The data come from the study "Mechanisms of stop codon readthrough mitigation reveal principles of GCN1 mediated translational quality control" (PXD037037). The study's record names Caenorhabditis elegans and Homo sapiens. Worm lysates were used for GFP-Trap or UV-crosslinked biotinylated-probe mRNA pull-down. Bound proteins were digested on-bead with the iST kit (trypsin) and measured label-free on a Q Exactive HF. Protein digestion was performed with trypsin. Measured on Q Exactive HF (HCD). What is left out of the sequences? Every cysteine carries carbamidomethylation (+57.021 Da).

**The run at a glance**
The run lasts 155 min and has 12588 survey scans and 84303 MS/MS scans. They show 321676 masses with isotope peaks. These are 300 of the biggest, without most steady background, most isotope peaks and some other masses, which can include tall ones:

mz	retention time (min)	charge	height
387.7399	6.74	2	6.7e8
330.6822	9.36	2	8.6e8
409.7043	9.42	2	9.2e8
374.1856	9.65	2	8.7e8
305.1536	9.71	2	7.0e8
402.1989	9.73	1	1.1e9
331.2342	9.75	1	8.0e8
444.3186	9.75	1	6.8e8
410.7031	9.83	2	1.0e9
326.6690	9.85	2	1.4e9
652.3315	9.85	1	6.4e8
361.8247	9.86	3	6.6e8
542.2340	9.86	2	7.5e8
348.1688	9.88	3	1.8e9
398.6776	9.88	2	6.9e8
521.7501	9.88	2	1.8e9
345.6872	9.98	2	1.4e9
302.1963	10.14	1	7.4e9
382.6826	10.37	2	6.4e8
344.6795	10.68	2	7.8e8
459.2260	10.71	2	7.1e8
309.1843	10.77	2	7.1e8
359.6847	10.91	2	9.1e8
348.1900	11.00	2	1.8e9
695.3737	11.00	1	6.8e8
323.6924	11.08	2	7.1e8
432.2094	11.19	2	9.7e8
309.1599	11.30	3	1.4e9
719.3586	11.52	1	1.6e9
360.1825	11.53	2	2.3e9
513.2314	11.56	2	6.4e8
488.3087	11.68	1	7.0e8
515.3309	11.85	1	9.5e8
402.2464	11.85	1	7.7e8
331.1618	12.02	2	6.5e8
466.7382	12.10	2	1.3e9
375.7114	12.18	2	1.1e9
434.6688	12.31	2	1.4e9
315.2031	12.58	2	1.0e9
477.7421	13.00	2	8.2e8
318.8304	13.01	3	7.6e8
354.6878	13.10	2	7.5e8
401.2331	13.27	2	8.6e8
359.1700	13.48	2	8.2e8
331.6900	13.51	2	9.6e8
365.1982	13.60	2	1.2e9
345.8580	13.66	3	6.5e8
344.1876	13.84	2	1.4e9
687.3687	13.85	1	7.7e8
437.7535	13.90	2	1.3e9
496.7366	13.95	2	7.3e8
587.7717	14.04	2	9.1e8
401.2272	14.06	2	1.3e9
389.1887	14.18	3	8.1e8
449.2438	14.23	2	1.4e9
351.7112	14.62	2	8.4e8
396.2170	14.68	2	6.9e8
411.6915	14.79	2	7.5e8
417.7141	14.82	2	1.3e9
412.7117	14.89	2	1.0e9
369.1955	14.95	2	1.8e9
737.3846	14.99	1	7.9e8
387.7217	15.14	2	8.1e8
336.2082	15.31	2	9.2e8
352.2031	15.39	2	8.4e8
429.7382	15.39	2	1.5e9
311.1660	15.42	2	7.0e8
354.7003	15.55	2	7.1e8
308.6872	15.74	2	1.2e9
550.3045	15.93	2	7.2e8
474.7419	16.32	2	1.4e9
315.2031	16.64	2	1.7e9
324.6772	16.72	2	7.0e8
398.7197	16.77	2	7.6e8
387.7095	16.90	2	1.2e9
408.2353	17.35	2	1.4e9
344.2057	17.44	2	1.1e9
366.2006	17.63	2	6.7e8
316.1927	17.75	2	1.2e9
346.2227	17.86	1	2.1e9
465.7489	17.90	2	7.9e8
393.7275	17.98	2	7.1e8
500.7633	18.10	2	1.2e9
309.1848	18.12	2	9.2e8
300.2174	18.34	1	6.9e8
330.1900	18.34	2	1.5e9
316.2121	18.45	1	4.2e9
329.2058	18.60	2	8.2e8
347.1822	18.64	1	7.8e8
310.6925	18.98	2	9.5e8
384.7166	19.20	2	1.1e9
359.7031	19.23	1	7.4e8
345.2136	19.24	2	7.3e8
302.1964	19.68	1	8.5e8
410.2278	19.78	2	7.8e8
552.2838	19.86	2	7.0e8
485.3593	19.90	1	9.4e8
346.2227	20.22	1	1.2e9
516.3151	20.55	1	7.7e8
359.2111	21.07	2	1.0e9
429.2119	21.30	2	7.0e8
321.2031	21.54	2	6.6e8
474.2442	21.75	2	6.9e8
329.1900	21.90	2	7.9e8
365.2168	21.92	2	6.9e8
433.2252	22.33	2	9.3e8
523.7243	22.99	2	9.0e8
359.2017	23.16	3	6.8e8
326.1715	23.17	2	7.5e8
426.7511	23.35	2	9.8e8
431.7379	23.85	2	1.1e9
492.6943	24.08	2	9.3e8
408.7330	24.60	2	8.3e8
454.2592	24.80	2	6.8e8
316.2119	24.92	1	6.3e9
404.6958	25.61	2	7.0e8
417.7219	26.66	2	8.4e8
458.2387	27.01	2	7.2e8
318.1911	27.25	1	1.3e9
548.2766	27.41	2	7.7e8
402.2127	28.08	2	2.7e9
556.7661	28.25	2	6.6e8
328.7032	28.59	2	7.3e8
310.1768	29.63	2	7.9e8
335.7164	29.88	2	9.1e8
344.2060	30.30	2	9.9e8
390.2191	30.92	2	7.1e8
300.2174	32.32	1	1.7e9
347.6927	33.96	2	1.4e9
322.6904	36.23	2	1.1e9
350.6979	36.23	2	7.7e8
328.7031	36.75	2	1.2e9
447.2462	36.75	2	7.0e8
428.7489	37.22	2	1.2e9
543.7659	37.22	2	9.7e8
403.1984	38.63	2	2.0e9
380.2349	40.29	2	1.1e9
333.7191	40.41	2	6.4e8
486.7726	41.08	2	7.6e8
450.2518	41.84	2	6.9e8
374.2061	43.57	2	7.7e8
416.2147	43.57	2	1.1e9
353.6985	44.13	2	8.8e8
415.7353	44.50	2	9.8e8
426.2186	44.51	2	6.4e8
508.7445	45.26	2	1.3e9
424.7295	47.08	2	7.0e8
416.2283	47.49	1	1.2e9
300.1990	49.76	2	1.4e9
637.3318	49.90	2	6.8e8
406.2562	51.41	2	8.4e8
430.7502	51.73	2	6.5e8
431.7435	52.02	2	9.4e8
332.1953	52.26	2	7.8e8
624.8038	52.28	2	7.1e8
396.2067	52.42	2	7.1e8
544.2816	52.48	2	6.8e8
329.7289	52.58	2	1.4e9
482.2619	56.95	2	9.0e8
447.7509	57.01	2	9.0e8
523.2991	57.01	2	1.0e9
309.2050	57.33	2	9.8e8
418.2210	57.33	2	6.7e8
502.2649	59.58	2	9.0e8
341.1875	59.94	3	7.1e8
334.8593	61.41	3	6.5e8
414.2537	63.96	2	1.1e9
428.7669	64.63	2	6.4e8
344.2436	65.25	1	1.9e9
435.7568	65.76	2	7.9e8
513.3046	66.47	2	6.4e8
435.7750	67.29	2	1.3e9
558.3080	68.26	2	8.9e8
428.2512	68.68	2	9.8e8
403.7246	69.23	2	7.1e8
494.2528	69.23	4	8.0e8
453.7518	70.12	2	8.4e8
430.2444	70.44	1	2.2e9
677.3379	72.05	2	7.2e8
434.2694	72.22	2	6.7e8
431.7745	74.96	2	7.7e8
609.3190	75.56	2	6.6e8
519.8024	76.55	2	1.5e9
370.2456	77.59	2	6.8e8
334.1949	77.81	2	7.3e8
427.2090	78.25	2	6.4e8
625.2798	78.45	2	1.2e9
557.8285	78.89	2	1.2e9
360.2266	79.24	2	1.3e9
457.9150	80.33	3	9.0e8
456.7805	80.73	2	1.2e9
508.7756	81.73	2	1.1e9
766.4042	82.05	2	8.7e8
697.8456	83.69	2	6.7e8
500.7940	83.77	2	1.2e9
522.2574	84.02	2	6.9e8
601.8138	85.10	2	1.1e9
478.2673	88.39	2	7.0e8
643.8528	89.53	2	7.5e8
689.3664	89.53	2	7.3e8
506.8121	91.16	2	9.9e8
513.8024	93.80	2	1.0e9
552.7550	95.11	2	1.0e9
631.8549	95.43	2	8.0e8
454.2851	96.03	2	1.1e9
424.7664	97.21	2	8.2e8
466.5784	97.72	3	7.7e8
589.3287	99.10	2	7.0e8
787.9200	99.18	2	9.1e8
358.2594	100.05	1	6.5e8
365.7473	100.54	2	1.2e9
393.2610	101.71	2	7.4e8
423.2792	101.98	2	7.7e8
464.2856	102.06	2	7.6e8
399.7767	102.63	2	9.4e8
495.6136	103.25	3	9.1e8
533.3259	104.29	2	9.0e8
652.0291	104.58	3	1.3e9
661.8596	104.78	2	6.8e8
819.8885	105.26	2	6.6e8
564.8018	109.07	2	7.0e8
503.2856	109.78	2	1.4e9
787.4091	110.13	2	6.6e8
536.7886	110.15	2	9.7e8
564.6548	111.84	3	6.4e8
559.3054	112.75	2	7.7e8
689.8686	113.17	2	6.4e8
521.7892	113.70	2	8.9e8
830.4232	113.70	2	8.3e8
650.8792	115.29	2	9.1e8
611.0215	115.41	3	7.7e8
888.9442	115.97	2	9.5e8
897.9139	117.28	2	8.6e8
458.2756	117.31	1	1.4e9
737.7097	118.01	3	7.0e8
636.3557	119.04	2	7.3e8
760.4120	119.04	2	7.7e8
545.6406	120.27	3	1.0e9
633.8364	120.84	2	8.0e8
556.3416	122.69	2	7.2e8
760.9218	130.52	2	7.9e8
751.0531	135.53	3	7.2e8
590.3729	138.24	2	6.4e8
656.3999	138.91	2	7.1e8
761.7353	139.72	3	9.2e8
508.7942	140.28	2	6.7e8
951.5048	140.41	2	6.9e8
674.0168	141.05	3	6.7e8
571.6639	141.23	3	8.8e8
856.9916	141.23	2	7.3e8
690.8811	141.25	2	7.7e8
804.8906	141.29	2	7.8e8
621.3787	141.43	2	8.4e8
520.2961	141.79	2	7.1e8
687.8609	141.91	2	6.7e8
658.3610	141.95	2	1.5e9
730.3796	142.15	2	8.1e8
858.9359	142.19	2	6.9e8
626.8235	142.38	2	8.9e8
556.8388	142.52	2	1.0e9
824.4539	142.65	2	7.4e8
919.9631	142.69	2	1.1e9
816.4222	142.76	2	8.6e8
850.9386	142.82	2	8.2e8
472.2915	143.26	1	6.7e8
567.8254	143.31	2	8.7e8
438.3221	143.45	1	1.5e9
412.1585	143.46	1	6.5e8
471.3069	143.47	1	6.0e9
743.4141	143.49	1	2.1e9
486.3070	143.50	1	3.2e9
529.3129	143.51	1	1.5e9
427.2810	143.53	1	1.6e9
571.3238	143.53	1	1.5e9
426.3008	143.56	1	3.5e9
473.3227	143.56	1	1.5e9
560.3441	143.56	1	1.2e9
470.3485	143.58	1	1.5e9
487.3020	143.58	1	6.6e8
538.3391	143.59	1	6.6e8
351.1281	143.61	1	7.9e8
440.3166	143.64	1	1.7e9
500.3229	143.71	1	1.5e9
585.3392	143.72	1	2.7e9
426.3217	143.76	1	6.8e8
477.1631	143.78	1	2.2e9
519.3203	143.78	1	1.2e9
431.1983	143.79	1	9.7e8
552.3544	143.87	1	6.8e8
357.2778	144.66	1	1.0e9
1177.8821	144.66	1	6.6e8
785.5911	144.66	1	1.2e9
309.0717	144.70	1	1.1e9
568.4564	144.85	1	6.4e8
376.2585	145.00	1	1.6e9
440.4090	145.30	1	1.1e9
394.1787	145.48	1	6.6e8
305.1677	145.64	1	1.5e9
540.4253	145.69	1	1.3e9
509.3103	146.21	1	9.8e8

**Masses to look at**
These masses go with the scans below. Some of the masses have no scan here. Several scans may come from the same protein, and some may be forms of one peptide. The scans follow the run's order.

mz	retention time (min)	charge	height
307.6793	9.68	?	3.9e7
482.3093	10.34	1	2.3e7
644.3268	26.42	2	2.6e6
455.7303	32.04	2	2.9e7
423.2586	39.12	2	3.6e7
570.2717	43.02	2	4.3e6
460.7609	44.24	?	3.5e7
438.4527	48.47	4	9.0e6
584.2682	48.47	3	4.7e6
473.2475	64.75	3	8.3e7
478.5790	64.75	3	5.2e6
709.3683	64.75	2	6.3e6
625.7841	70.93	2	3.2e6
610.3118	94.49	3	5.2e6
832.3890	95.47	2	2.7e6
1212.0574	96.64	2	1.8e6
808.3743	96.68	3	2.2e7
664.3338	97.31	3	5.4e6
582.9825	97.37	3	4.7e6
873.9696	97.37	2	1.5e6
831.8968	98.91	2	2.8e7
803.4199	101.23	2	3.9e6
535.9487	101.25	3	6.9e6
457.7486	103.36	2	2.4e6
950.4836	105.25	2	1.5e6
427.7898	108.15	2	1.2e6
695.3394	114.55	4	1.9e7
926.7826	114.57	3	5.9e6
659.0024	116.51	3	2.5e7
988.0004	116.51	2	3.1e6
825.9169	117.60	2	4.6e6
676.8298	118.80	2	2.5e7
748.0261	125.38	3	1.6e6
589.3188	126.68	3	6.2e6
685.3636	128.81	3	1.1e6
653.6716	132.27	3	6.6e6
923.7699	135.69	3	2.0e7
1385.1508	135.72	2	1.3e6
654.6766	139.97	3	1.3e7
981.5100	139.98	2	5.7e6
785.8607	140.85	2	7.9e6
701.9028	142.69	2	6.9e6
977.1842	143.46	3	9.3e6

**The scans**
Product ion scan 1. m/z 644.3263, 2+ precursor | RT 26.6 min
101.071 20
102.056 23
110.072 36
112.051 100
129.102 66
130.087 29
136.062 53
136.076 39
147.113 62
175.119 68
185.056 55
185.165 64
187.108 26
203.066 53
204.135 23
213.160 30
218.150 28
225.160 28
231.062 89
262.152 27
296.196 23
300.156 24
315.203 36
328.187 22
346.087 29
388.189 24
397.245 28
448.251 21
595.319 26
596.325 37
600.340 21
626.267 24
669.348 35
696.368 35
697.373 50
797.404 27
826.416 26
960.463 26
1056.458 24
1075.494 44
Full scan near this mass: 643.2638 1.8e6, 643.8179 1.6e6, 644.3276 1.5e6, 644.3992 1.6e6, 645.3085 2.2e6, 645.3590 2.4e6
Identified fragments:
175.119  y1
185.165  a2
1075.494  y8
136.076  Imm-Y
110.072  Imm-H
669.348  y5
213.160  b2
797.404  y6
960.463  y7
328.187  b3
101.071  Imm-Q
Best hit: VLDYQTQQHR - near certain

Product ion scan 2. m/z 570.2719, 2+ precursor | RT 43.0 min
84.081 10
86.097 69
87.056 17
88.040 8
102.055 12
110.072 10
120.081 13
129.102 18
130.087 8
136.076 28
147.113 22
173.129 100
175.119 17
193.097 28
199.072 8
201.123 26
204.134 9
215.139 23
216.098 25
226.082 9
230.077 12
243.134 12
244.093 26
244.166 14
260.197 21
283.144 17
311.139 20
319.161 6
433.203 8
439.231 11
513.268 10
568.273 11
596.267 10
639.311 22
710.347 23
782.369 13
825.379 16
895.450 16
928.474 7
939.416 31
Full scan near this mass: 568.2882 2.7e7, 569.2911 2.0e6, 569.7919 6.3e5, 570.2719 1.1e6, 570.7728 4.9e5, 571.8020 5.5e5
Identified fragments:
173.129  a2
86.097  Imm-L/I
939.416  y8
136.076  Imm-Y
201.123  b2
710.347  y6
639.311  y5
175.119  y1
87.056  Imm-N
825.379  y7
102.055  Imm-E
230.077  internal ND
568.273  y4
439.231  y3
88.040  Imm-D
Best hit: SLNDAAETYR - near certain

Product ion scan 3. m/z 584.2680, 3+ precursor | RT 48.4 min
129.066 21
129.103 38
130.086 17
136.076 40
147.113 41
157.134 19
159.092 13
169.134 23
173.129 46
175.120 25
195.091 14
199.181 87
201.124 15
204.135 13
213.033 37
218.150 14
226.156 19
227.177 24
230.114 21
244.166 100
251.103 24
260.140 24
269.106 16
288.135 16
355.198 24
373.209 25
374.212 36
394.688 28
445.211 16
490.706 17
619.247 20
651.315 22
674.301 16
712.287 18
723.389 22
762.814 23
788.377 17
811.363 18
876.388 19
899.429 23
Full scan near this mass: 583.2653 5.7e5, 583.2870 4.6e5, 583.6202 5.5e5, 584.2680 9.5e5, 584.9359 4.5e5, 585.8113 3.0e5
Identified fragments:
244.166  y2
199.181  a2
147.113  y1
129.103  y1-H2O
373.209  y3
355.198  y3-H2O
260.140  internal TW-CO
227.177  b2
762.814  y12++
619.247  y10++
226.156  y2-H2O
811.363  y7
712.287  y11++
130.086  y1-NH3
288.135  internal TW
674.301  y6
159.092  Imm-W
Best hit: IITWCEHHADDEPK - near certain

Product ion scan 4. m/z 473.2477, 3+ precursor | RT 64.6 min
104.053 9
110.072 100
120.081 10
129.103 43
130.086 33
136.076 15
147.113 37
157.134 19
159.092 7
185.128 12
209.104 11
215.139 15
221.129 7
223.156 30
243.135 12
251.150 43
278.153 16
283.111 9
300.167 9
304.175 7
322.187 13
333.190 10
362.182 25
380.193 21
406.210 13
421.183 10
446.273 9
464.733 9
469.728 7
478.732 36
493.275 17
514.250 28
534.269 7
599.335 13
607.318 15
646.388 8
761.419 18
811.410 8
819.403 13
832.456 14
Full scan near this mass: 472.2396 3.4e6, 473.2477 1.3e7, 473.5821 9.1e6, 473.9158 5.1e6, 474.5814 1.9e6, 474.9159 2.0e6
Identified fragments:
110.072  Imm-H
251.150  b2
129.103  y1-H2O
147.113  y1
478.732  b8++
130.086  y1-NH3
223.156  a2
514.250  b9++
362.182  b3-H2O
380.193  b3
157.134  internal AI-CO
493.275  b4
278.153  y2
215.139  internal LE-CO
607.318  b5
599.335  y5
819.403  b7
406.210  y7++
322.187  internal HAI
243.135  internal LE
185.128  internal AI
209.104  internal HA
421.183  internal PDHA
104.053  Imm-M
300.167  y5++
811.410  y7
534.269  internal PDHAI
469.728  b8-H2O++
Best hit: HLEINPDHAIMK - near certain

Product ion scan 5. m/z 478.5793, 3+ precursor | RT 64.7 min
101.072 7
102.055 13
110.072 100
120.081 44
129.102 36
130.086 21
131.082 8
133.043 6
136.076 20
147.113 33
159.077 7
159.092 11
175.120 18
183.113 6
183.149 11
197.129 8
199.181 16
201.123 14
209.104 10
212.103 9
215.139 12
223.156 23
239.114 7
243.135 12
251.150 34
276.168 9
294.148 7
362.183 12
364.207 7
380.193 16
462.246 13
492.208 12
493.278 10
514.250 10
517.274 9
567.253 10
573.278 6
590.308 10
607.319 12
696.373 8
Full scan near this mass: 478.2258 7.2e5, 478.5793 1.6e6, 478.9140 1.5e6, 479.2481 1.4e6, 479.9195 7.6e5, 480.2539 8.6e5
Relative to scan 4, this peptide measures about 15.99 Da heavier. Shared peaks include that scan's b2, b3, b4, b5, b9++ and y1. Moved by the same mass: that scan's y2 to 294.148.
Identified fragments:
110.072  Imm-H
129.102  y1-H2O
251.150  b2
147.113  y1
223.156  a2
130.086  y1-NH3
380.193  b3
102.055  Imm-E
215.139  internal LE-CO
362.183  b3-H2O
607.319  b5
243.135  internal LE
209.104  internal HA
493.278  b4
514.250  b9++
212.103  internal NP
294.148  y2
Best hit: HLEINPDHAIM[Oxidation]K - near certain

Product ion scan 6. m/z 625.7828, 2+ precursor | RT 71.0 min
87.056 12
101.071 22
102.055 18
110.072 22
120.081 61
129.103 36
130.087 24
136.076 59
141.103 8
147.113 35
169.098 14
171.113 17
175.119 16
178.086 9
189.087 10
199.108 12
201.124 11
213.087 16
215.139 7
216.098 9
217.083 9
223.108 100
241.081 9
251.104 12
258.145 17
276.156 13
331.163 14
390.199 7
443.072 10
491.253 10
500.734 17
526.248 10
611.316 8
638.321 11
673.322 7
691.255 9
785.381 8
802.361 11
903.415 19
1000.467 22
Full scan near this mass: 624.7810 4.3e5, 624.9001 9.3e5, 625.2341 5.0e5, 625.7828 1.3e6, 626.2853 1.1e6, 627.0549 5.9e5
Identified fragments:
223.108  a2
120.081  Imm-F
136.076  Imm-Y
129.103  y1-H2O
147.113  y1
130.087  y1-NH3
1000.467  y8
903.415  y7
102.055  Imm-E
171.113  internal PT-CO
258.145  y2-H2O
500.734  y8++
276.156  y2
199.108  internal PT
251.104  b2
802.361  y6
526.248  y4
673.322  y5
Best hit: SYPTEFSYEK - near certain

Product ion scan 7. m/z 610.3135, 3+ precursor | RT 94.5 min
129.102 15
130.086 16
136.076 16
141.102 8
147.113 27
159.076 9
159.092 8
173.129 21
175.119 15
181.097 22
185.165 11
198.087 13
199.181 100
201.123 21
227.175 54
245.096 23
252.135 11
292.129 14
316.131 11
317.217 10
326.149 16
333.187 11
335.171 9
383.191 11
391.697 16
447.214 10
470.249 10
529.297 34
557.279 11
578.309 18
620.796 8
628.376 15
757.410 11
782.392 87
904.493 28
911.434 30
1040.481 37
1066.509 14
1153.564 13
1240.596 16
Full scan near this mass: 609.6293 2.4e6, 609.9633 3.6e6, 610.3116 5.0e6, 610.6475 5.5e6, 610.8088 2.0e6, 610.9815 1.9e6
Identified fragments:
199.181  a2
782.392  y7
227.175  b2
1040.481  y9
911.434  y8
201.123  internal SL
173.129  internal SL-CO
391.697  y7++
1240.596  y11
175.119  y1
292.129  internal SGF
1153.564  y10
333.187  y3
557.279  y5
383.191  y7-NH3++
470.249  y4
447.214  y8-H2O++
159.076  internal AS
620.796  y11++
Best hit: LLASGFSLEEPQSHASR - near certain

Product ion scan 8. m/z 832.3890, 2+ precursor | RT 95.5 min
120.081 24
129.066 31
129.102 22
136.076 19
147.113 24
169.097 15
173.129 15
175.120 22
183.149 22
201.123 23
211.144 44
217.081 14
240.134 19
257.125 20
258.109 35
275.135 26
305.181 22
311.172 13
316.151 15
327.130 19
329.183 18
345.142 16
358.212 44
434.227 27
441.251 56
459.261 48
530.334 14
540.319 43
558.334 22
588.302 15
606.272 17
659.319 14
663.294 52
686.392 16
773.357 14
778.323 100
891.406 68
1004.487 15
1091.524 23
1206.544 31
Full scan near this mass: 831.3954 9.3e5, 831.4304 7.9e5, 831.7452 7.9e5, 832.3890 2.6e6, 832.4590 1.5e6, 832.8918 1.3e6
Identified fragments:
778.323  y8
891.406  y9
663.294  y7
258.109  b3
1206.544  y12
129.066  b2
434.227  y4
147.113  y1
1091.524  y11
201.123  internal SL
129.102  y1-H2O
305.181  y3
327.130  b4-H2O
606.272  y6
345.142  b4
1004.487  y10
316.151  internal SLD
173.129  internal SL-CO
217.081  internal ES
Best hit: GAESLDSIIN[Deamidated]GGDEGTK - near certain

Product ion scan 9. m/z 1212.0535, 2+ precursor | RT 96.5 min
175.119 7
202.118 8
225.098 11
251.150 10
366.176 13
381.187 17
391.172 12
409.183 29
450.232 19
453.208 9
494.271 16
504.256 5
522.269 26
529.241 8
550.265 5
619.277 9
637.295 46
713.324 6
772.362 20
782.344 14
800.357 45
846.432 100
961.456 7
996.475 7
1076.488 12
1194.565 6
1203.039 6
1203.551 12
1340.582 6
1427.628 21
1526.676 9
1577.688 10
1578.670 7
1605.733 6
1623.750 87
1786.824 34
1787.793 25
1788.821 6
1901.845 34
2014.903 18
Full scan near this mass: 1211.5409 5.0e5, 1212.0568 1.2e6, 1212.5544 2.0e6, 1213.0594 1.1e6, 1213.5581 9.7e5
Identified fragments:
846.432  y8
1623.750  y15
637.295  b6
800.357  b7
1786.824  y16
1901.845  y17
409.183  b4
522.269  b5
1427.628  y13
772.362  a7
450.232  y4
2014.903  y18
381.187  a4
494.271  a5
782.344  b7-H2O
366.176  internal HLD
391.172  b4-H2O
1203.551  prec-NH3++
1076.488  y19++
225.098  internal SH
1577.688  b14
251.150  internal HL
619.277  b6-H2O
453.208  internal SHLD
1526.676  y14
529.241  internal HLDY
996.475  b9
175.119  y1
961.456  y9
1203.039  prec-H2O++
713.324  internal PSHLDY
1605.733  y15-H2O
1340.582  y12
504.256  b5-H2O
550.265  internal PSHLD
Best hit: SPSHLDYPVSESYDGPLESTSR - near certain

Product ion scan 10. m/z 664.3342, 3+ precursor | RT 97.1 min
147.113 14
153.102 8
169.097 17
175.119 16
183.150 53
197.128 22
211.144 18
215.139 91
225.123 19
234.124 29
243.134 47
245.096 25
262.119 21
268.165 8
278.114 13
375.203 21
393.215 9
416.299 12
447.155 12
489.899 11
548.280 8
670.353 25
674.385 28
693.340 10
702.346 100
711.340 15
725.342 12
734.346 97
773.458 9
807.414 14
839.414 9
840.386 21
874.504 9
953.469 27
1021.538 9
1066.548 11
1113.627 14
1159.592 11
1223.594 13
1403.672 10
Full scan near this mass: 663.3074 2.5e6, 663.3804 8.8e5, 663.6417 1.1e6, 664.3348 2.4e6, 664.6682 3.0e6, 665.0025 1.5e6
Identified fragments:
702.346  y12-CH4SO++
734.346  y12++
215.139  a2
183.150  internal PL-CO
243.134  b2
674.385  y5
245.096  internal PM[Oxidation]
225.123  b2-H2O
211.144  internal PL
169.097  internal AP
147.113  y1
807.414  y14-CH4SO++
1223.594  y10
416.299  y3
725.342  y12-H2O++
447.155  internal PM[Oxidation]SD
1159.592  y10-CH4SO
393.215  b4-H2O
1021.538  y8
839.414  y14++
874.504  y7
773.458  y6
Best hit: ELAPLPM[Oxidation]SDM[Oxidation]TVEELRK - near certain
Further peaks fit a co-eluting peptide: NFIIEYGTGSAR [z=2] - y1 175.119, b2 262.119, b3 375.203, y6 548.280, y7 711.340, y8 840.386, y9 953.469, y10 1066.548

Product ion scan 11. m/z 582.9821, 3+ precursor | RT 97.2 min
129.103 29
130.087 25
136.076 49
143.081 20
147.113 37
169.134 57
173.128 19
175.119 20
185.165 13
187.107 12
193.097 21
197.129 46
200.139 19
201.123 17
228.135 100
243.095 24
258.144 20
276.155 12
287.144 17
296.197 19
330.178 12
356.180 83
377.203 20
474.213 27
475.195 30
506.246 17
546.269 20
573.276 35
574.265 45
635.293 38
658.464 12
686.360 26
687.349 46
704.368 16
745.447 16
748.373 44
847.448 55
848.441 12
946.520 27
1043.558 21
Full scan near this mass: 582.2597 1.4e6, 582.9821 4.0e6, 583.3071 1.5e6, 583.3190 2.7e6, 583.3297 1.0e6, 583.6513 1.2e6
Identified fragments:
169.134  internal PV-CO
847.448  y7
197.129  internal PV
687.349  b6-NH3
574.265  b5-NH3
748.373  y6
635.293  y5
147.113  y1
573.276  b5-H2O
475.195  b4-NH3
129.103  y1-H2O
474.213  b4-H2O
946.520  y8
686.360  b6-H2O
130.087  y1-NH3
1043.558  y9
377.203  y3
258.144  y2-H2O
296.197  internal PVV
506.246  y4
287.144  b5-H2O++
704.368  b6
276.155  y2
Best hit: QPEHVIPVVIEETEK - near certain

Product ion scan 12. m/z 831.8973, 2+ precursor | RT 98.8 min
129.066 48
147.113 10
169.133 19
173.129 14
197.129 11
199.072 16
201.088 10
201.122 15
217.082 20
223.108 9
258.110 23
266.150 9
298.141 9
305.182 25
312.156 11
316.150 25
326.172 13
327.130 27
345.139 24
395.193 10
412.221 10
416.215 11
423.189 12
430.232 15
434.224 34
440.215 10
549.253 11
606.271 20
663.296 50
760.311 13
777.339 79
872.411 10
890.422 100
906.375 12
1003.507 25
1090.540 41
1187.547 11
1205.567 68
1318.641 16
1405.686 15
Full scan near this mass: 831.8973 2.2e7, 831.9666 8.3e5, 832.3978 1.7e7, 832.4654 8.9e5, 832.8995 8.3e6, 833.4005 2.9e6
Relative to scan 8, the neutral mass is about 0.98 Da lighter. Shared peaks include scan 8's b2, b3, b4, y1, y3, y4, y6 and y7. Shifted by that mass: that scan's y8 to 777.339, y9 to 890.422, y10 to 1003.507, y11 to 1090.540, y12 to 1205.567.
Identified fragments:
890.422  y9
777.339  y8
1205.567  y12
663.296  y7
129.066  b2
1090.540  y11
434.224  y4
327.130  b4-H2O
305.182  y3
316.150  internal SLD
1003.507  y10
345.139  b4
258.110  b3
606.271  y6
217.082  internal ES
1318.641  y13
199.072  internal ES-H2O
201.122  internal SL
1405.686  y14
173.129  internal SL-CO
760.311  y8-NH3
416.215  y4-H2O
549.253  y5
1187.547  y12-H2O
147.113  y1
440.215  b5-H2O
201.088  internal AE
872.411  y9-H2O
298.141  internal SLD-H2O
Best hit: GAESLDSIINGGDEGTK - near certain

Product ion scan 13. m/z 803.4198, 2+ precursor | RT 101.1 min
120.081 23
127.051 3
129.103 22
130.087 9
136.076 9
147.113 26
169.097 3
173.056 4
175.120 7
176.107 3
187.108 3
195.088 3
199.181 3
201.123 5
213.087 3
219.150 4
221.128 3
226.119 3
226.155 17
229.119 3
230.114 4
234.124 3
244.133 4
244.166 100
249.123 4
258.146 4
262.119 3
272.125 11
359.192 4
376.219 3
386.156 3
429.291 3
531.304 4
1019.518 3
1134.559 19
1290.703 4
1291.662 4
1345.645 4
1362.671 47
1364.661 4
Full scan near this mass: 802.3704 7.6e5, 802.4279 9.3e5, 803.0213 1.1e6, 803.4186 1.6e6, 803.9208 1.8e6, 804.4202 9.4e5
Identified fragments:
244.166  y2
1362.671  b11
147.113  y1
120.081  Imm-F
129.103  y1-H2O
1134.559  b9
226.155  y2-H2O
136.076  Imm-Y
130.087  y1-NH3
201.123  internal VE-CO
531.304  b4
1345.645  b11-NH3
359.192  y3
262.119  b2
229.119  internal VE
213.087  internal DP
234.124  a2
Best hit: NFIRPYVEDIDPK - near certain

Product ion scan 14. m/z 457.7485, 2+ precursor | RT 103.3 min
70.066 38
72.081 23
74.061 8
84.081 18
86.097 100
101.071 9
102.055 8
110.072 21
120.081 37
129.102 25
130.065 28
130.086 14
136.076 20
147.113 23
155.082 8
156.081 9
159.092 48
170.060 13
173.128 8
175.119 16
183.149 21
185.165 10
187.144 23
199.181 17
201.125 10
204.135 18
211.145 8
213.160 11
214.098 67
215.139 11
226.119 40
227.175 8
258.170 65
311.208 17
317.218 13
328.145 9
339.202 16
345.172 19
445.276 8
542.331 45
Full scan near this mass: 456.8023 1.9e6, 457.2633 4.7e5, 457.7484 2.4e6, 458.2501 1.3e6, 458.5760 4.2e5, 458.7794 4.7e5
Identified fragments:
86.097  Imm-L/I
159.092  Imm-W
542.331  y6
226.119  internal PGA
70.066  Imm-P
129.102  y1-H2O
147.113  y1
345.172  a2
84.081  Imm-K-NH3
204.135  y2
339.202  internal PGAL
130.086  y1-NH3
317.218  y3
445.276  y5
Best hit: WWPGALGK - near certain

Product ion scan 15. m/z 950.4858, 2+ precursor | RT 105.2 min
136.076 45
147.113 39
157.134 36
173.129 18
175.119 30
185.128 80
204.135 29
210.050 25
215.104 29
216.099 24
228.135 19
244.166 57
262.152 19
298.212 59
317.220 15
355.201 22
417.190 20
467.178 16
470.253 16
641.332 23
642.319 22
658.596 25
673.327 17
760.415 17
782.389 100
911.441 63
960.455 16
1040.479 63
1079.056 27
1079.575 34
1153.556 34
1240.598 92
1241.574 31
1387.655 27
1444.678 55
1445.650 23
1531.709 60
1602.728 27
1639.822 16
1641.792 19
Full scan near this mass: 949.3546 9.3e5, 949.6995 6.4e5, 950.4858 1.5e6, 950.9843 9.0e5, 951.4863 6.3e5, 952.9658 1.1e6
Compared with scan 7, the neutral mass is about 71.04 Da heavier. Shared peaks include that scan's y1, y4, y7, y8, y9, y10 and y11. Moved by the same mass: that scan's b2 to 298.212 (b3 here).
Identified fragments:
782.389  y7
1240.598  y11
185.128  b2
1040.479  y9
911.441  y8
1531.709  y14
298.212  b3
1444.678  y13
157.134  a2
1153.556  y10
175.119  y1
1602.728  y15
1387.655  y12
216.099  internal QS
262.152  y2
470.253  y4
Best hit: ALLASGFSLEEPQSHASR - near certain

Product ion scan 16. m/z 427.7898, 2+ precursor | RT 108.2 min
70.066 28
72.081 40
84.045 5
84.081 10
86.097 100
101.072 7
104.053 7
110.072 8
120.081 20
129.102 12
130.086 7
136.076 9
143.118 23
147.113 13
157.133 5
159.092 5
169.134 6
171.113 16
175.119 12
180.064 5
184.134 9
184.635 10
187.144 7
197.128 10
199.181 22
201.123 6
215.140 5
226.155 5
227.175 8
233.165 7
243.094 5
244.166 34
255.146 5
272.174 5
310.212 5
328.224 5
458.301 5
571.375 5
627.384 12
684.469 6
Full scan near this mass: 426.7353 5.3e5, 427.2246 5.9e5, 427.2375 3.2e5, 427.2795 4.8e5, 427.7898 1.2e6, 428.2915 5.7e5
Identified fragments:
86.097  Imm-L/I
72.081  Imm-V
244.166  y2
70.066  Imm-P
143.118  a2
199.181  internal LL-CO
171.113  b2
147.113  y1
129.102  y1-H2O
197.128  internal LT-H2O
84.081  Imm-K-NH3
227.175  internal LL
130.086  y1-NH3
187.144  internal LT-CO
684.469  y6
458.301  y4
226.155  y2-H2O
215.140  internal LT
328.224  internal LLT
571.375  y5
310.212  internal LLT-H2O
Best hit: VALLTLPK - near certain

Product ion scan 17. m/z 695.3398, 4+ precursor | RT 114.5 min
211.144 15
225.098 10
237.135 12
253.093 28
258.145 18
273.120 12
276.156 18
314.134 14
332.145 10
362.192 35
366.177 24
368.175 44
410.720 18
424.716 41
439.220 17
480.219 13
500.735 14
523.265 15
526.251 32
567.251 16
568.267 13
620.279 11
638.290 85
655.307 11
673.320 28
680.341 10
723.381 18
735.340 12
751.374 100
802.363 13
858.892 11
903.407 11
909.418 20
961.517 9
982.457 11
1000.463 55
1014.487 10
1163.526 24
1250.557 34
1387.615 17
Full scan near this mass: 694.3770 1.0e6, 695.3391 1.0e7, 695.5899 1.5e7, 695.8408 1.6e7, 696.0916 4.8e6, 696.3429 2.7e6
Relative to scan 6, this peptide measures about 1527.78 Da heavier. Shared peaks include that scan's y2, y4, y5, y6, y7, y8 and y8++.
Identified fragments:
751.374  b7
638.290  b6
1000.463  y8
424.716  b8++
1250.557  y10
526.251  y4
253.093  internal HD
673.320  y5
1163.526  y9
366.177  internal IHD
909.418  y15++
276.156  y2
258.145  y2-H2O
723.381  a7
1387.615  y11
439.220  y3
211.144  internal IP
523.265  b5
500.735  y8++
314.134  internal TTE-H2O
802.363  y6
480.219  internal NIHD
273.120  b3
735.340  y12-NH3++
237.135  internal VH
620.279  b6-H2O
903.407  y7
982.457  y8-H2O
858.892  y14++
655.307  y5-H2O
225.098  internal HS
1014.487  y17++
332.145  internal TTE
961.517  b9
Best hit: ASNIHDIPLTTEVHSYPTEFSYEK - near certain

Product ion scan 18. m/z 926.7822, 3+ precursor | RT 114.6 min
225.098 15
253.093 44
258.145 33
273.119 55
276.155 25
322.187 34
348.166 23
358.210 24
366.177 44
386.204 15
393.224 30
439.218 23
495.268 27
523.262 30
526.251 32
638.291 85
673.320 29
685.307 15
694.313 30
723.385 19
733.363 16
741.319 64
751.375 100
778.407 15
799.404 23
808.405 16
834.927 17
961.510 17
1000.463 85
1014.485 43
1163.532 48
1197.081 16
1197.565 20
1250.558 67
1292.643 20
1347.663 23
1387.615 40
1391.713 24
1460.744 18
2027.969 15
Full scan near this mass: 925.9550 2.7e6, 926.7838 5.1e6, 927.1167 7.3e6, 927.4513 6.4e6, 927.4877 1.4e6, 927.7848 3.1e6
Same neutral mass as scan 17, in a different charge state and at about the same time. The peaks in common include scan 17's y3, y4, y5, y8, y9, y10, y11 and y17++.
Identified fragments:
751.375  b7
638.291  b6
1000.463  y8
1250.558  y10
273.119  b3
1163.532  y9
253.093  internal HD
366.177  internal IHD
1014.485  y17++
1387.615  y11
258.145  y2-H2O
526.251  y4
523.262  b5
694.313  y11++
673.320  y5
495.268  a5
276.155  y2
1391.713  b13
358.210  a4
439.218  y3
799.404  b15-H2O++
1292.643  b12
961.510  b9
808.405  b15++
733.363  b7-H2O
2027.969  y17
225.098  internal HS
685.307  y11-H2O++
386.204  b4
Best hit: ASNIHDIPLTTEVHSYPTEFSYEK - near certain

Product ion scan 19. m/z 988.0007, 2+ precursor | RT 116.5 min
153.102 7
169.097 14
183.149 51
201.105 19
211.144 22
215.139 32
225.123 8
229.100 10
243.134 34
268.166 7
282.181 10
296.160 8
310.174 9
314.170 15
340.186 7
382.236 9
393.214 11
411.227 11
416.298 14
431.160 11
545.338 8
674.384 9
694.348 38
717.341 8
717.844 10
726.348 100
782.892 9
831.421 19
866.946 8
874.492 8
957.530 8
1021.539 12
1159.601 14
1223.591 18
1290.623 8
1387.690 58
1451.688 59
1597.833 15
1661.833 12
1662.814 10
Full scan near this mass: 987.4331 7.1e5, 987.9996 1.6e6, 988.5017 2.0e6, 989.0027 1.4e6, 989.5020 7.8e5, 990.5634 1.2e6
Relative to scan 10, this peptide measures about 15.99 Da lighter. The peaks in common include scan 10's b2, y3, y5, y7, y8 and y10. Moved by the same mass, divided by the ion's charge: scan 10's y12++ to 726.348, y14++ to 831.421.
Identified fragments:
726.348  y12++
1451.688  y12
1387.690  y12-CH4SO
183.149  internal PL-CO
694.348  y12-CH4SO++
243.134  b2
215.139  a2
211.144  internal PL
831.421  y14++
201.105  internal PM-CO
1223.591  y10
1597.833  y14-CH4SO
314.170  b3
1159.601  y10-CH4SO
169.097  internal AP
416.298  y3
1021.539  y8
1661.833  y14
431.160  internal PMSD
393.214  b4-H2O
411.227  b4
282.181  internal LAP
229.100  internal PM
717.844  y12-NH3++
782.892  y13++
674.384  y5
717.341  y12-H2O++
296.160  b3-H2O
545.338  y4
866.946  y15++
874.492  y7
225.123  b2-H2O
Best hit: ELAPLPMSDM[Oxidation]TVEELRK - near certain

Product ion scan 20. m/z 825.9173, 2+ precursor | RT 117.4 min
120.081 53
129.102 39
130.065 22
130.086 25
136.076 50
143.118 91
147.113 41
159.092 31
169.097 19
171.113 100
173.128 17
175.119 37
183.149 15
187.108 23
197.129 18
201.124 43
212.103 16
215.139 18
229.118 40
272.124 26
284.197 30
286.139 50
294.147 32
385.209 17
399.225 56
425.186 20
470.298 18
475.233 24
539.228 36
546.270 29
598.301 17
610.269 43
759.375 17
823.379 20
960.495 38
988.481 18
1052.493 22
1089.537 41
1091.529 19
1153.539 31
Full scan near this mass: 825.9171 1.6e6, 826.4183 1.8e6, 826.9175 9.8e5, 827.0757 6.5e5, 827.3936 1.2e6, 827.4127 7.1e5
Identified fragments:
171.113  b2
143.118  a2
399.225  b4
610.269  y5
201.124  internal VT
147.113  y1
1089.537  y10-CH4SO
229.118  internal LD
129.102  y1-H2O
539.228  y4
294.147  y2
1153.539  y10
284.197  b3
546.270  y5-CH4SO
130.086  y1-NH3
475.233  y4-CH4SO
1052.493  y9
425.186  y3
823.379  y7
173.128  internal VT-CO
Best hit: GLLDVTTQNVANMM[Oxidation]K - very likely / GLLDVTTQNVANM[Oxidation]MK - long shot
Too few site-determining ions to place the modification firmly.

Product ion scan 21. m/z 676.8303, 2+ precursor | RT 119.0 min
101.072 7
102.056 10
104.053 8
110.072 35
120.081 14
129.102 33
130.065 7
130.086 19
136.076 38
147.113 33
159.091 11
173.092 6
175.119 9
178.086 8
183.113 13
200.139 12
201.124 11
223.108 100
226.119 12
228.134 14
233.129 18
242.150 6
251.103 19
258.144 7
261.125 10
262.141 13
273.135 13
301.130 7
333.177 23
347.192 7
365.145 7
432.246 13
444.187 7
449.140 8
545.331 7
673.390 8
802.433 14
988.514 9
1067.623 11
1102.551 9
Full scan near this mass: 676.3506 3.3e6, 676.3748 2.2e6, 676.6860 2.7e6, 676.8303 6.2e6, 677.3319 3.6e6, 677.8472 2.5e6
Identified fragments:
223.108  a2
136.076  Imm-Y
147.113  y1
129.102  y1-H2O
333.177  y3
130.086  y1-NH3
251.103  b2
802.433  y7
432.246  y4
262.141  y2
273.135  internal NW-CO
159.091  Imm-W
102.056  Imm-E
1102.551  y9
988.514  y8
673.390  y6
545.331  y5
101.072  Imm-Q
365.145  b3
301.130  internal NW
444.187  internal WEQ
242.150  internal QL
Best hit: SYNWEQLVADK - near certain

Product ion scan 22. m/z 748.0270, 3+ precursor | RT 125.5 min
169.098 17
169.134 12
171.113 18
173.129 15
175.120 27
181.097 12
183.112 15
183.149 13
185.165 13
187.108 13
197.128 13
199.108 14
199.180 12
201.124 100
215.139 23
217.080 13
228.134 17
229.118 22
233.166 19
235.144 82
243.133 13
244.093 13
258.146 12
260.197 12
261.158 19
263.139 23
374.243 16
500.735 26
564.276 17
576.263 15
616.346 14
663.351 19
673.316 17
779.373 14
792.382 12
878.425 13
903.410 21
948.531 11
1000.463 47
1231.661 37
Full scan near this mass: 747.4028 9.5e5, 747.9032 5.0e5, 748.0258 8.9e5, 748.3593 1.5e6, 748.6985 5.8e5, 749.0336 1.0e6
Compared with scan 6, this peptide measures about 991.51 Da heavier. Recurring here: scan 6's y5, y7, y8 and y8++.
Identified fragments:
201.124  a2
1000.463  y8
500.735  y8++
229.118  b2
903.410  y7
663.351  b6
564.276  internal PLSHE
673.316  y5
258.146  y2-H2O
792.382  b7
Best hit: DIPLSHEVTSYPTEFSYEK - very likely

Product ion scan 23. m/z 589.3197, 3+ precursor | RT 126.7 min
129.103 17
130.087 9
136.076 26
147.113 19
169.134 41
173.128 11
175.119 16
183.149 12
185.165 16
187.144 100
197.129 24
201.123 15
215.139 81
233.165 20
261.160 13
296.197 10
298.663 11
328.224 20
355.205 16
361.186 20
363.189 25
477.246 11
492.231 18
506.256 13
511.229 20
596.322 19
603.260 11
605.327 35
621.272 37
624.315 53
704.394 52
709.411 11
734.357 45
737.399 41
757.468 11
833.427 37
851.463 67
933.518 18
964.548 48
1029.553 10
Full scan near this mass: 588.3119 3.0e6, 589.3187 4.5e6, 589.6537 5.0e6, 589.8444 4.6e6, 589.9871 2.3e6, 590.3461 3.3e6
Identified fragments:
624.315  b5
734.357  y6
737.399  b6
833.427  y7
621.272  y5
363.189  y3
511.229  internal PEHF
596.322  a5
147.113  y1
492.231  y4
933.518  b8
129.103  y1-H2O
183.149  a2
603.260  y5-H2O
477.246  b4
296.197  internal PVV
1029.553  y9
130.087  y1-NH3
Best hit: LPEHFIPVVIEESEK - near certain
Further peaks fit a co-eluting peptide: TLLFVVETTR [z=2] - y1 175.119, b2 215.139, b3 328.224, y4 506.256, y5 605.327, y6 704.394, y7 851.463, y8 964.548

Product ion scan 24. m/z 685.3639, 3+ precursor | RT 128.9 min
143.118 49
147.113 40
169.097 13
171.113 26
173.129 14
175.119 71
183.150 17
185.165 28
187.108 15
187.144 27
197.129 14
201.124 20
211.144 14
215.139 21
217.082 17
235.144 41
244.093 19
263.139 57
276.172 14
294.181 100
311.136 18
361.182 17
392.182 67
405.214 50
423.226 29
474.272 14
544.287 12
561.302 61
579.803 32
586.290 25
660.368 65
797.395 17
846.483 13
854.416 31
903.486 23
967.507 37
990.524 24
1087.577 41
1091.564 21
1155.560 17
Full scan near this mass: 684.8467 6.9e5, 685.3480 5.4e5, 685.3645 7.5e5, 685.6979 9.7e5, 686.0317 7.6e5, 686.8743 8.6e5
Identified fragments:
175.119  y1
660.368  y6
561.302  y5
143.118  a2
1087.577  y11
967.507  b9
854.416  b8
171.113  b2
990.524  y10
903.486  y9
201.124  internal SL
244.093  internal DQ
797.395  b7
361.182  y3
183.150  internal IP-CO
187.108  internal SV
474.272  y4
173.129  internal SL-CO
211.144  internal IP
846.483  y8
169.097  internal SV-H2O
544.287  y11++
Best hit: AVDQVFHGIPSGSVVSLADR - near certain

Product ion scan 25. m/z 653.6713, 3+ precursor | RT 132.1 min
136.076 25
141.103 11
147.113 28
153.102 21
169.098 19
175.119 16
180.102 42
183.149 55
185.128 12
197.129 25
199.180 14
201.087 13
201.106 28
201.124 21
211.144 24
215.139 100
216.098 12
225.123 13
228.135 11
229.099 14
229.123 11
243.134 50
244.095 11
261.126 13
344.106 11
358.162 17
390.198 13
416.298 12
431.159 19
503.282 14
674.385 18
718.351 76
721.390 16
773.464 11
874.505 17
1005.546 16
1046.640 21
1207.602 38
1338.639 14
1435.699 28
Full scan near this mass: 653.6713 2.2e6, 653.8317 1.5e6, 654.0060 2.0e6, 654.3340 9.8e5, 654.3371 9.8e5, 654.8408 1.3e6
Relative to scan 19, the neutral mass is about 15.99 Da lighter. Recurring here: scan 19's b2, y3, y5 and y7. Shifted by that mass, divided by the ion's charge: that scan's y8 to 1005.546, y10 to 1207.602, y12 to 1435.699, y12++ to 718.351.
Identified fragments:
215.139  a2
718.351  y12++
183.149  internal PL-CO
243.134  b2
1207.602  y10
201.106  internal PM-CO
147.113  y1
1435.699  y12
211.144  internal PL
201.124  internal TV
431.159  internal PMSD
169.098  internal AP
674.385  y5
358.162  internal VEE
874.505  y7
1005.546  y8
229.099  internal PM
1338.639  y11
503.282  y8++
225.123  b2-H2O
416.298  y3
185.128  internal LA
141.103  internal AP-CO
773.464  y6
Best hit: ELAPLPMSDMTVEELRK - near certain

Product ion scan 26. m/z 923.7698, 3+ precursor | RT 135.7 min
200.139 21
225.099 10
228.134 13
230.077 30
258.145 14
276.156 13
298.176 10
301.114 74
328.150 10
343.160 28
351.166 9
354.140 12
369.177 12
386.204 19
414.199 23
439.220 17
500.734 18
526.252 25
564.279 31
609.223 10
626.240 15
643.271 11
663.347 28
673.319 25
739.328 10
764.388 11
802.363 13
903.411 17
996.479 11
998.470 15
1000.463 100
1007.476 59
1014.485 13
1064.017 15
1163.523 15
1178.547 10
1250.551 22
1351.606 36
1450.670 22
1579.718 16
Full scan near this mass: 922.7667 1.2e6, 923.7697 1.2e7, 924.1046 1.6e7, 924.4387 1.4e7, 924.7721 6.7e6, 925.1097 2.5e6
Relative to scan 22, the neutral mass is about 527.23 Da heavier. Recurring here: that scan's y5, y7, y8 and y8++.
Identified fragments:
1000.463  y8
301.114  b3
1007.476  y17++
1351.606  y11
564.279  internal PLSHE
230.077  internal DN
343.160  internal DNL
663.347  internal PLSHEV
673.319  y5
526.252  y4
414.199  b4
1450.670  y12
1250.551  y10
200.139  internal NL-CO
386.204  a4
500.734  y8++
439.220  y3
903.411  y7
1579.718  y13
626.240  b6-NH3
998.470  y17-H2O++
1163.523  y9
1064.017  y18++
258.145  y2-H2O
228.134  internal NL
802.363  y6
276.156  y2
354.140  internal SHE
643.271  b6
298.176  internal PLS
1178.547  y20++
739.328  b7-NH3
328.150  internal PTE
225.099  internal SH
Best hit: ADNLNDIPLSHEVTSYPTEFSYEK - near certain

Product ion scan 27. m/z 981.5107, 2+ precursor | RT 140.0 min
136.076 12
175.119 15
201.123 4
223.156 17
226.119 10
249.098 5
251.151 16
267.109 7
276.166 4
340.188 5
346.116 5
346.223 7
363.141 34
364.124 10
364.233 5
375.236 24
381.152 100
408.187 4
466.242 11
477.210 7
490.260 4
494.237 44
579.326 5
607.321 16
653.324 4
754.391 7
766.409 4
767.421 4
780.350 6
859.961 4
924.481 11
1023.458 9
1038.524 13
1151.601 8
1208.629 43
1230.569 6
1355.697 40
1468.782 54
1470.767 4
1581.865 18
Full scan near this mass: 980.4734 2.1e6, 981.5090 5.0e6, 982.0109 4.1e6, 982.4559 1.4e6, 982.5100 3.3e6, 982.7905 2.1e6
Identified fragments:
381.152  b3
1468.782  y13
494.237  b4
1208.629  y11
1355.697  y12
363.141  b3-H2O
375.236  y3
1581.865  y14
223.156  internal HI-CO
607.321  b5
251.151  internal HI
175.119  y1
136.076  Imm-Y
466.242  a4
364.124  b3-NH3
1151.601  y10
754.391  b6
267.109  internal EH
477.210  b4-NH3
364.233  internal HIL
579.326  a5
249.098  internal EH-H2O
653.324  y5
276.166  y2
490.260  y4
201.123  internal VT
859.961  y15++
766.409  y6
Best hit: NEHILFGLNGTIYDVTR - near certain

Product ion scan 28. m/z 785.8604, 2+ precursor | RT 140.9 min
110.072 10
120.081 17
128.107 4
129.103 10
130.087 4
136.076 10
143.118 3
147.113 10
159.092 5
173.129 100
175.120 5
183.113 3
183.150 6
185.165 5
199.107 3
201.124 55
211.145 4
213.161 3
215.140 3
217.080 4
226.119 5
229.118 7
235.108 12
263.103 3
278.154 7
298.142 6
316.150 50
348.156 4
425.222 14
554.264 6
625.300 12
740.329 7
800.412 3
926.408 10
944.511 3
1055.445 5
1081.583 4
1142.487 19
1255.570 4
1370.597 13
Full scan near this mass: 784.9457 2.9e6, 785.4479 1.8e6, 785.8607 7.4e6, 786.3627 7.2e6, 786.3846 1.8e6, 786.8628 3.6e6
Identified fragments:
173.129  a2
201.124  b2
316.150  b3
1142.487  y9
120.081  Imm-F
425.222  y3
1370.597  y11
625.300  y5
926.408  y7
129.103  y1-H2O
147.113  y1
740.329  y6
278.154  y2
229.118  internal DI
554.264  y4
298.142  b3-H2O
159.092  Imm-W
1055.445  y8
130.087  y1-NH3
217.080  internal SE
1255.570  y10
348.156  internal AEF
183.113  b2-H2O
Best hit: TVDISEWDAEFMK - near certain

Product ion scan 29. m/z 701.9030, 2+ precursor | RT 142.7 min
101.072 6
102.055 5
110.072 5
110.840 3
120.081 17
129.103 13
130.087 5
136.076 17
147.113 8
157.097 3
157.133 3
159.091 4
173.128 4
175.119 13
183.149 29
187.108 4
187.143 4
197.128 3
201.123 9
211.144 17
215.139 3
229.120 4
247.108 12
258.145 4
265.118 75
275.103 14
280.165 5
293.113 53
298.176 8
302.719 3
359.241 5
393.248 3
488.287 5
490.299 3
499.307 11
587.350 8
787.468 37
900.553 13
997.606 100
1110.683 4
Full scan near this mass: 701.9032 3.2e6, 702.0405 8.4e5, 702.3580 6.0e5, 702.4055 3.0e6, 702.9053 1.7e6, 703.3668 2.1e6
Identified fragments:
997.606  y9
265.118  a2
293.113  b2
787.468  y7
183.149  internal IP-CO
211.144  internal IP
136.076  Imm-Y
275.103  b2-H2O
900.553  y8
175.119  y1
499.307  y9++
201.123  internal LS
587.350  y5
298.176  internal PLS
488.287  y4
359.241  y3
280.165  internal PLS-H2O
102.055  a1
1110.683  y10
229.120  internal VE
173.128  internal LS-CO
490.299  y9-H2O++
Best hit: EYIPLSLVELAR - near certain

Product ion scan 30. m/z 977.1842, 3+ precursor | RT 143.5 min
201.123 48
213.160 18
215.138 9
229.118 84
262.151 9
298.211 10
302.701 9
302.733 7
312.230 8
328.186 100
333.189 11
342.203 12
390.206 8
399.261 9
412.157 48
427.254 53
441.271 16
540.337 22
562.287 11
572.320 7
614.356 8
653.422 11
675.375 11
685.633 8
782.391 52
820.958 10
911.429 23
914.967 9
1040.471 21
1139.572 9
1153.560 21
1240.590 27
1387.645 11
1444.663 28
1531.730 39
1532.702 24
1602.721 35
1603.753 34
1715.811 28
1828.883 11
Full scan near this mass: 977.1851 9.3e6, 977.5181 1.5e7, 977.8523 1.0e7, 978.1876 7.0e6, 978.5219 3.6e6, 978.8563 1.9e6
Against scan 15, the neutral mass is about 1029.57 Da heavier. Shared peaks include scan 15's y8, y9, y10, y11, y12, y13, y14 and y15.
Identified fragments:
328.186  b3
229.118  b2
427.254  b4
782.391  y7
201.123  a2
1531.730  y14
1602.721  y15
1444.663  y13
1715.811  y16
1240.590  y11
911.429  y8
540.337  b5
1153.560  y10
1040.471  y9
213.160  internal LV
1828.883  y17
653.422  b6
1387.645  y12
333.189  y3
298.211  internal ALL
262.151  y2
914.967  y17++
399.261  a4
312.230  internal LVV
Best hit: DLVVLLFETALLASGFSLEEPQSHASR - near certain

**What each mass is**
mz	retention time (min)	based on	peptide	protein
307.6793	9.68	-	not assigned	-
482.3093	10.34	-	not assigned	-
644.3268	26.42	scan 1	VLDYQTQQHR	acox-1.2 (or a close relative)
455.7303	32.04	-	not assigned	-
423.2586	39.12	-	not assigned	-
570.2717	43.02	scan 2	SLNDAAETYR	unc-57
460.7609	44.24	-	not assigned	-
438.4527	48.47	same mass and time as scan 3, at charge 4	IITWCEHHADDEPK	skr-3
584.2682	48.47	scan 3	IITWCEHHADDEPK	skr-3
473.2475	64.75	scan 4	HLEINPDHAIMK	hsp-90
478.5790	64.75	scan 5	HLEINPDHAIM[Oxidation]K	hsp-90
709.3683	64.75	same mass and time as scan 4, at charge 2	HLEINPDHAIMK	hsp-90
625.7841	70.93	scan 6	SYPTEFSYEK	63 kDa sperm flagellar membrane protein (G5EBP5)
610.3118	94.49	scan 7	LLASGFSLEEPQSHASR	hsp-90
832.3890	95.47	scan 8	GAESLDSIIN[Deamidated]GGDEGTK	vem-1
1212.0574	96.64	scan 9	SPSHLDYPVSESYDGPLESTSR	63 kDa sperm flagellar membrane protein (G5EBP5)
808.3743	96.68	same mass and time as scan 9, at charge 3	SPSHLDYPVSESYDGPLESTSR	63 kDa sperm flagellar membrane protein (G5EBP5)
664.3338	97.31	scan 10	ELAPLPM[Oxidation]SDM[Oxidation]TVEELRK	vem-1
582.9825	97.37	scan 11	QPEHVIPVVIEETEK	63 kDa sperm flagellar membrane protein (G5EBP5)
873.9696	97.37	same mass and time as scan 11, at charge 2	QPEHVIPVVIEETEK	63 kDa sperm flagellar membrane protein (G5EBP5)
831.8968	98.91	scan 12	GAESLDSIINGGDEGTK	vem-1
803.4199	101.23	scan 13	NFIRPYVEDIDPK	inx-12
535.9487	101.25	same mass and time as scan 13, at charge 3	NFIRPYVEDIDPK	inx-12
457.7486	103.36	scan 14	WWPGALGK	acox-1.2 (or a close relative)
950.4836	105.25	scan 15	ALLASGFSLEEPQSHASR	hsp-90
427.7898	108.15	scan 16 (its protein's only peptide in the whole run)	VALLTLPK	Arrestin_N domain-containing protein (Q7YWW8) (rests on one peptide)
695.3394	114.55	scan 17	ASNIHDIPLTTEVHSYPTEFSYEK	63 kDa sperm flagellar membrane protein (G5EBP5)
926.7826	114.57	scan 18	ASNIHDIPLTTEVHSYPTEFSYEK	63 kDa sperm flagellar membrane protein (G5EBP5)
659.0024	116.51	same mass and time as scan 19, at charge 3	ELAPLPMSDM[Oxidation]TVEELRK	vem-1
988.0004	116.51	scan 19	ELAPLPMSDM[Oxidation]TVEELRK	vem-1
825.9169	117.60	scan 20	GLLDVTTQNVANMM[Oxidation]K (site uncertain)	skr-3
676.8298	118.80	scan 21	SYNWEQLVADK	inx-12
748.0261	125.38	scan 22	DIPLSHEVTSYPTEFSYEK	63 kDa sperm flagellar membrane protein (G5EBP5)
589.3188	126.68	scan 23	LPEHFIPVVIEESEK	63 kDa sperm flagellar membrane protein (G5EBP5)
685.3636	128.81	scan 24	AVDQVFHGIPSGSVVSLADR	mrpl-15
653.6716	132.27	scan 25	ELAPLPMSDMTVEELRK	vem-1
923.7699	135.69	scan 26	ADNLNDIPLSHEVTSYPTEFSYEK	63 kDa sperm flagellar membrane protein (G5EBP5)
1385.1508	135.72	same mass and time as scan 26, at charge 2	ADNLNDIPLSHEVTSYPTEFSYEK	63 kDa sperm flagellar membrane protein (G5EBP5)
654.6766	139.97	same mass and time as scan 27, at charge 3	NEHILFGLNGTIYDVTR	vem-1
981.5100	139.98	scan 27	NEHILFGLNGTIYDVTR	vem-1
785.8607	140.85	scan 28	TVDISEWDAEFMK	skr-3
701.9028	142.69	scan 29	EYIPLSLVELAR	mrpl-15
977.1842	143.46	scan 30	DLVVLLFETALLASGFSLEEPQSHASR	hsp-90

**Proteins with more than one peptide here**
- Scans 1 and 14: 2 peptides of Acyl-coenzyme A oxidase acox-1.2 (acox-1.2, O62137). These scans cover residues 186-193 and 332-341 of its 661 residues. Each could also come from a close relative.
- Scans 3, 20 and 28: 3 peptides of Skp1-related protein (skr-3, G5EE67). These scans cover residues 66-79, 87-99 and 119-133 of its 167 residues.
- Scans 4, 5, 7, 15 and 30: 4 peptides of Heat shock protein 90 (hsp-90, Q18688). These scans cover residues 603-614 and 631-657 of its 702 residues.
- Scans 6, 9, 11, 17, 18, 22, 23 and 26: 7 peptides of 63 kDa sperm flagellar membrane protein (CELE_ZC247.1, G5EBP5). These scans cover residues 335-358, 467-488, 732-746, 2094-2117 and 2580-2594 of its 4389 residues.
- Scans 8, 10, 12, 19, 25 and 27: 3 peptides of Protein vem-1 (vem-1, Q7YZW5). These scans cover residues 41-57, 63-79 and 164-180 of its 183 residues.
- Scans 13 and 21: 2 peptides of Innexin-12 (inx-12, O01634). These scans cover residues 87-97 and 318-330 of its 408 residues.
- Scans 24 and 29: 2 peptides of Large ribosomal subunit protein uL15m (mrpl-15, Q9BPN6). These scans cover residues 92-103 and 255-274 of its 298 residues.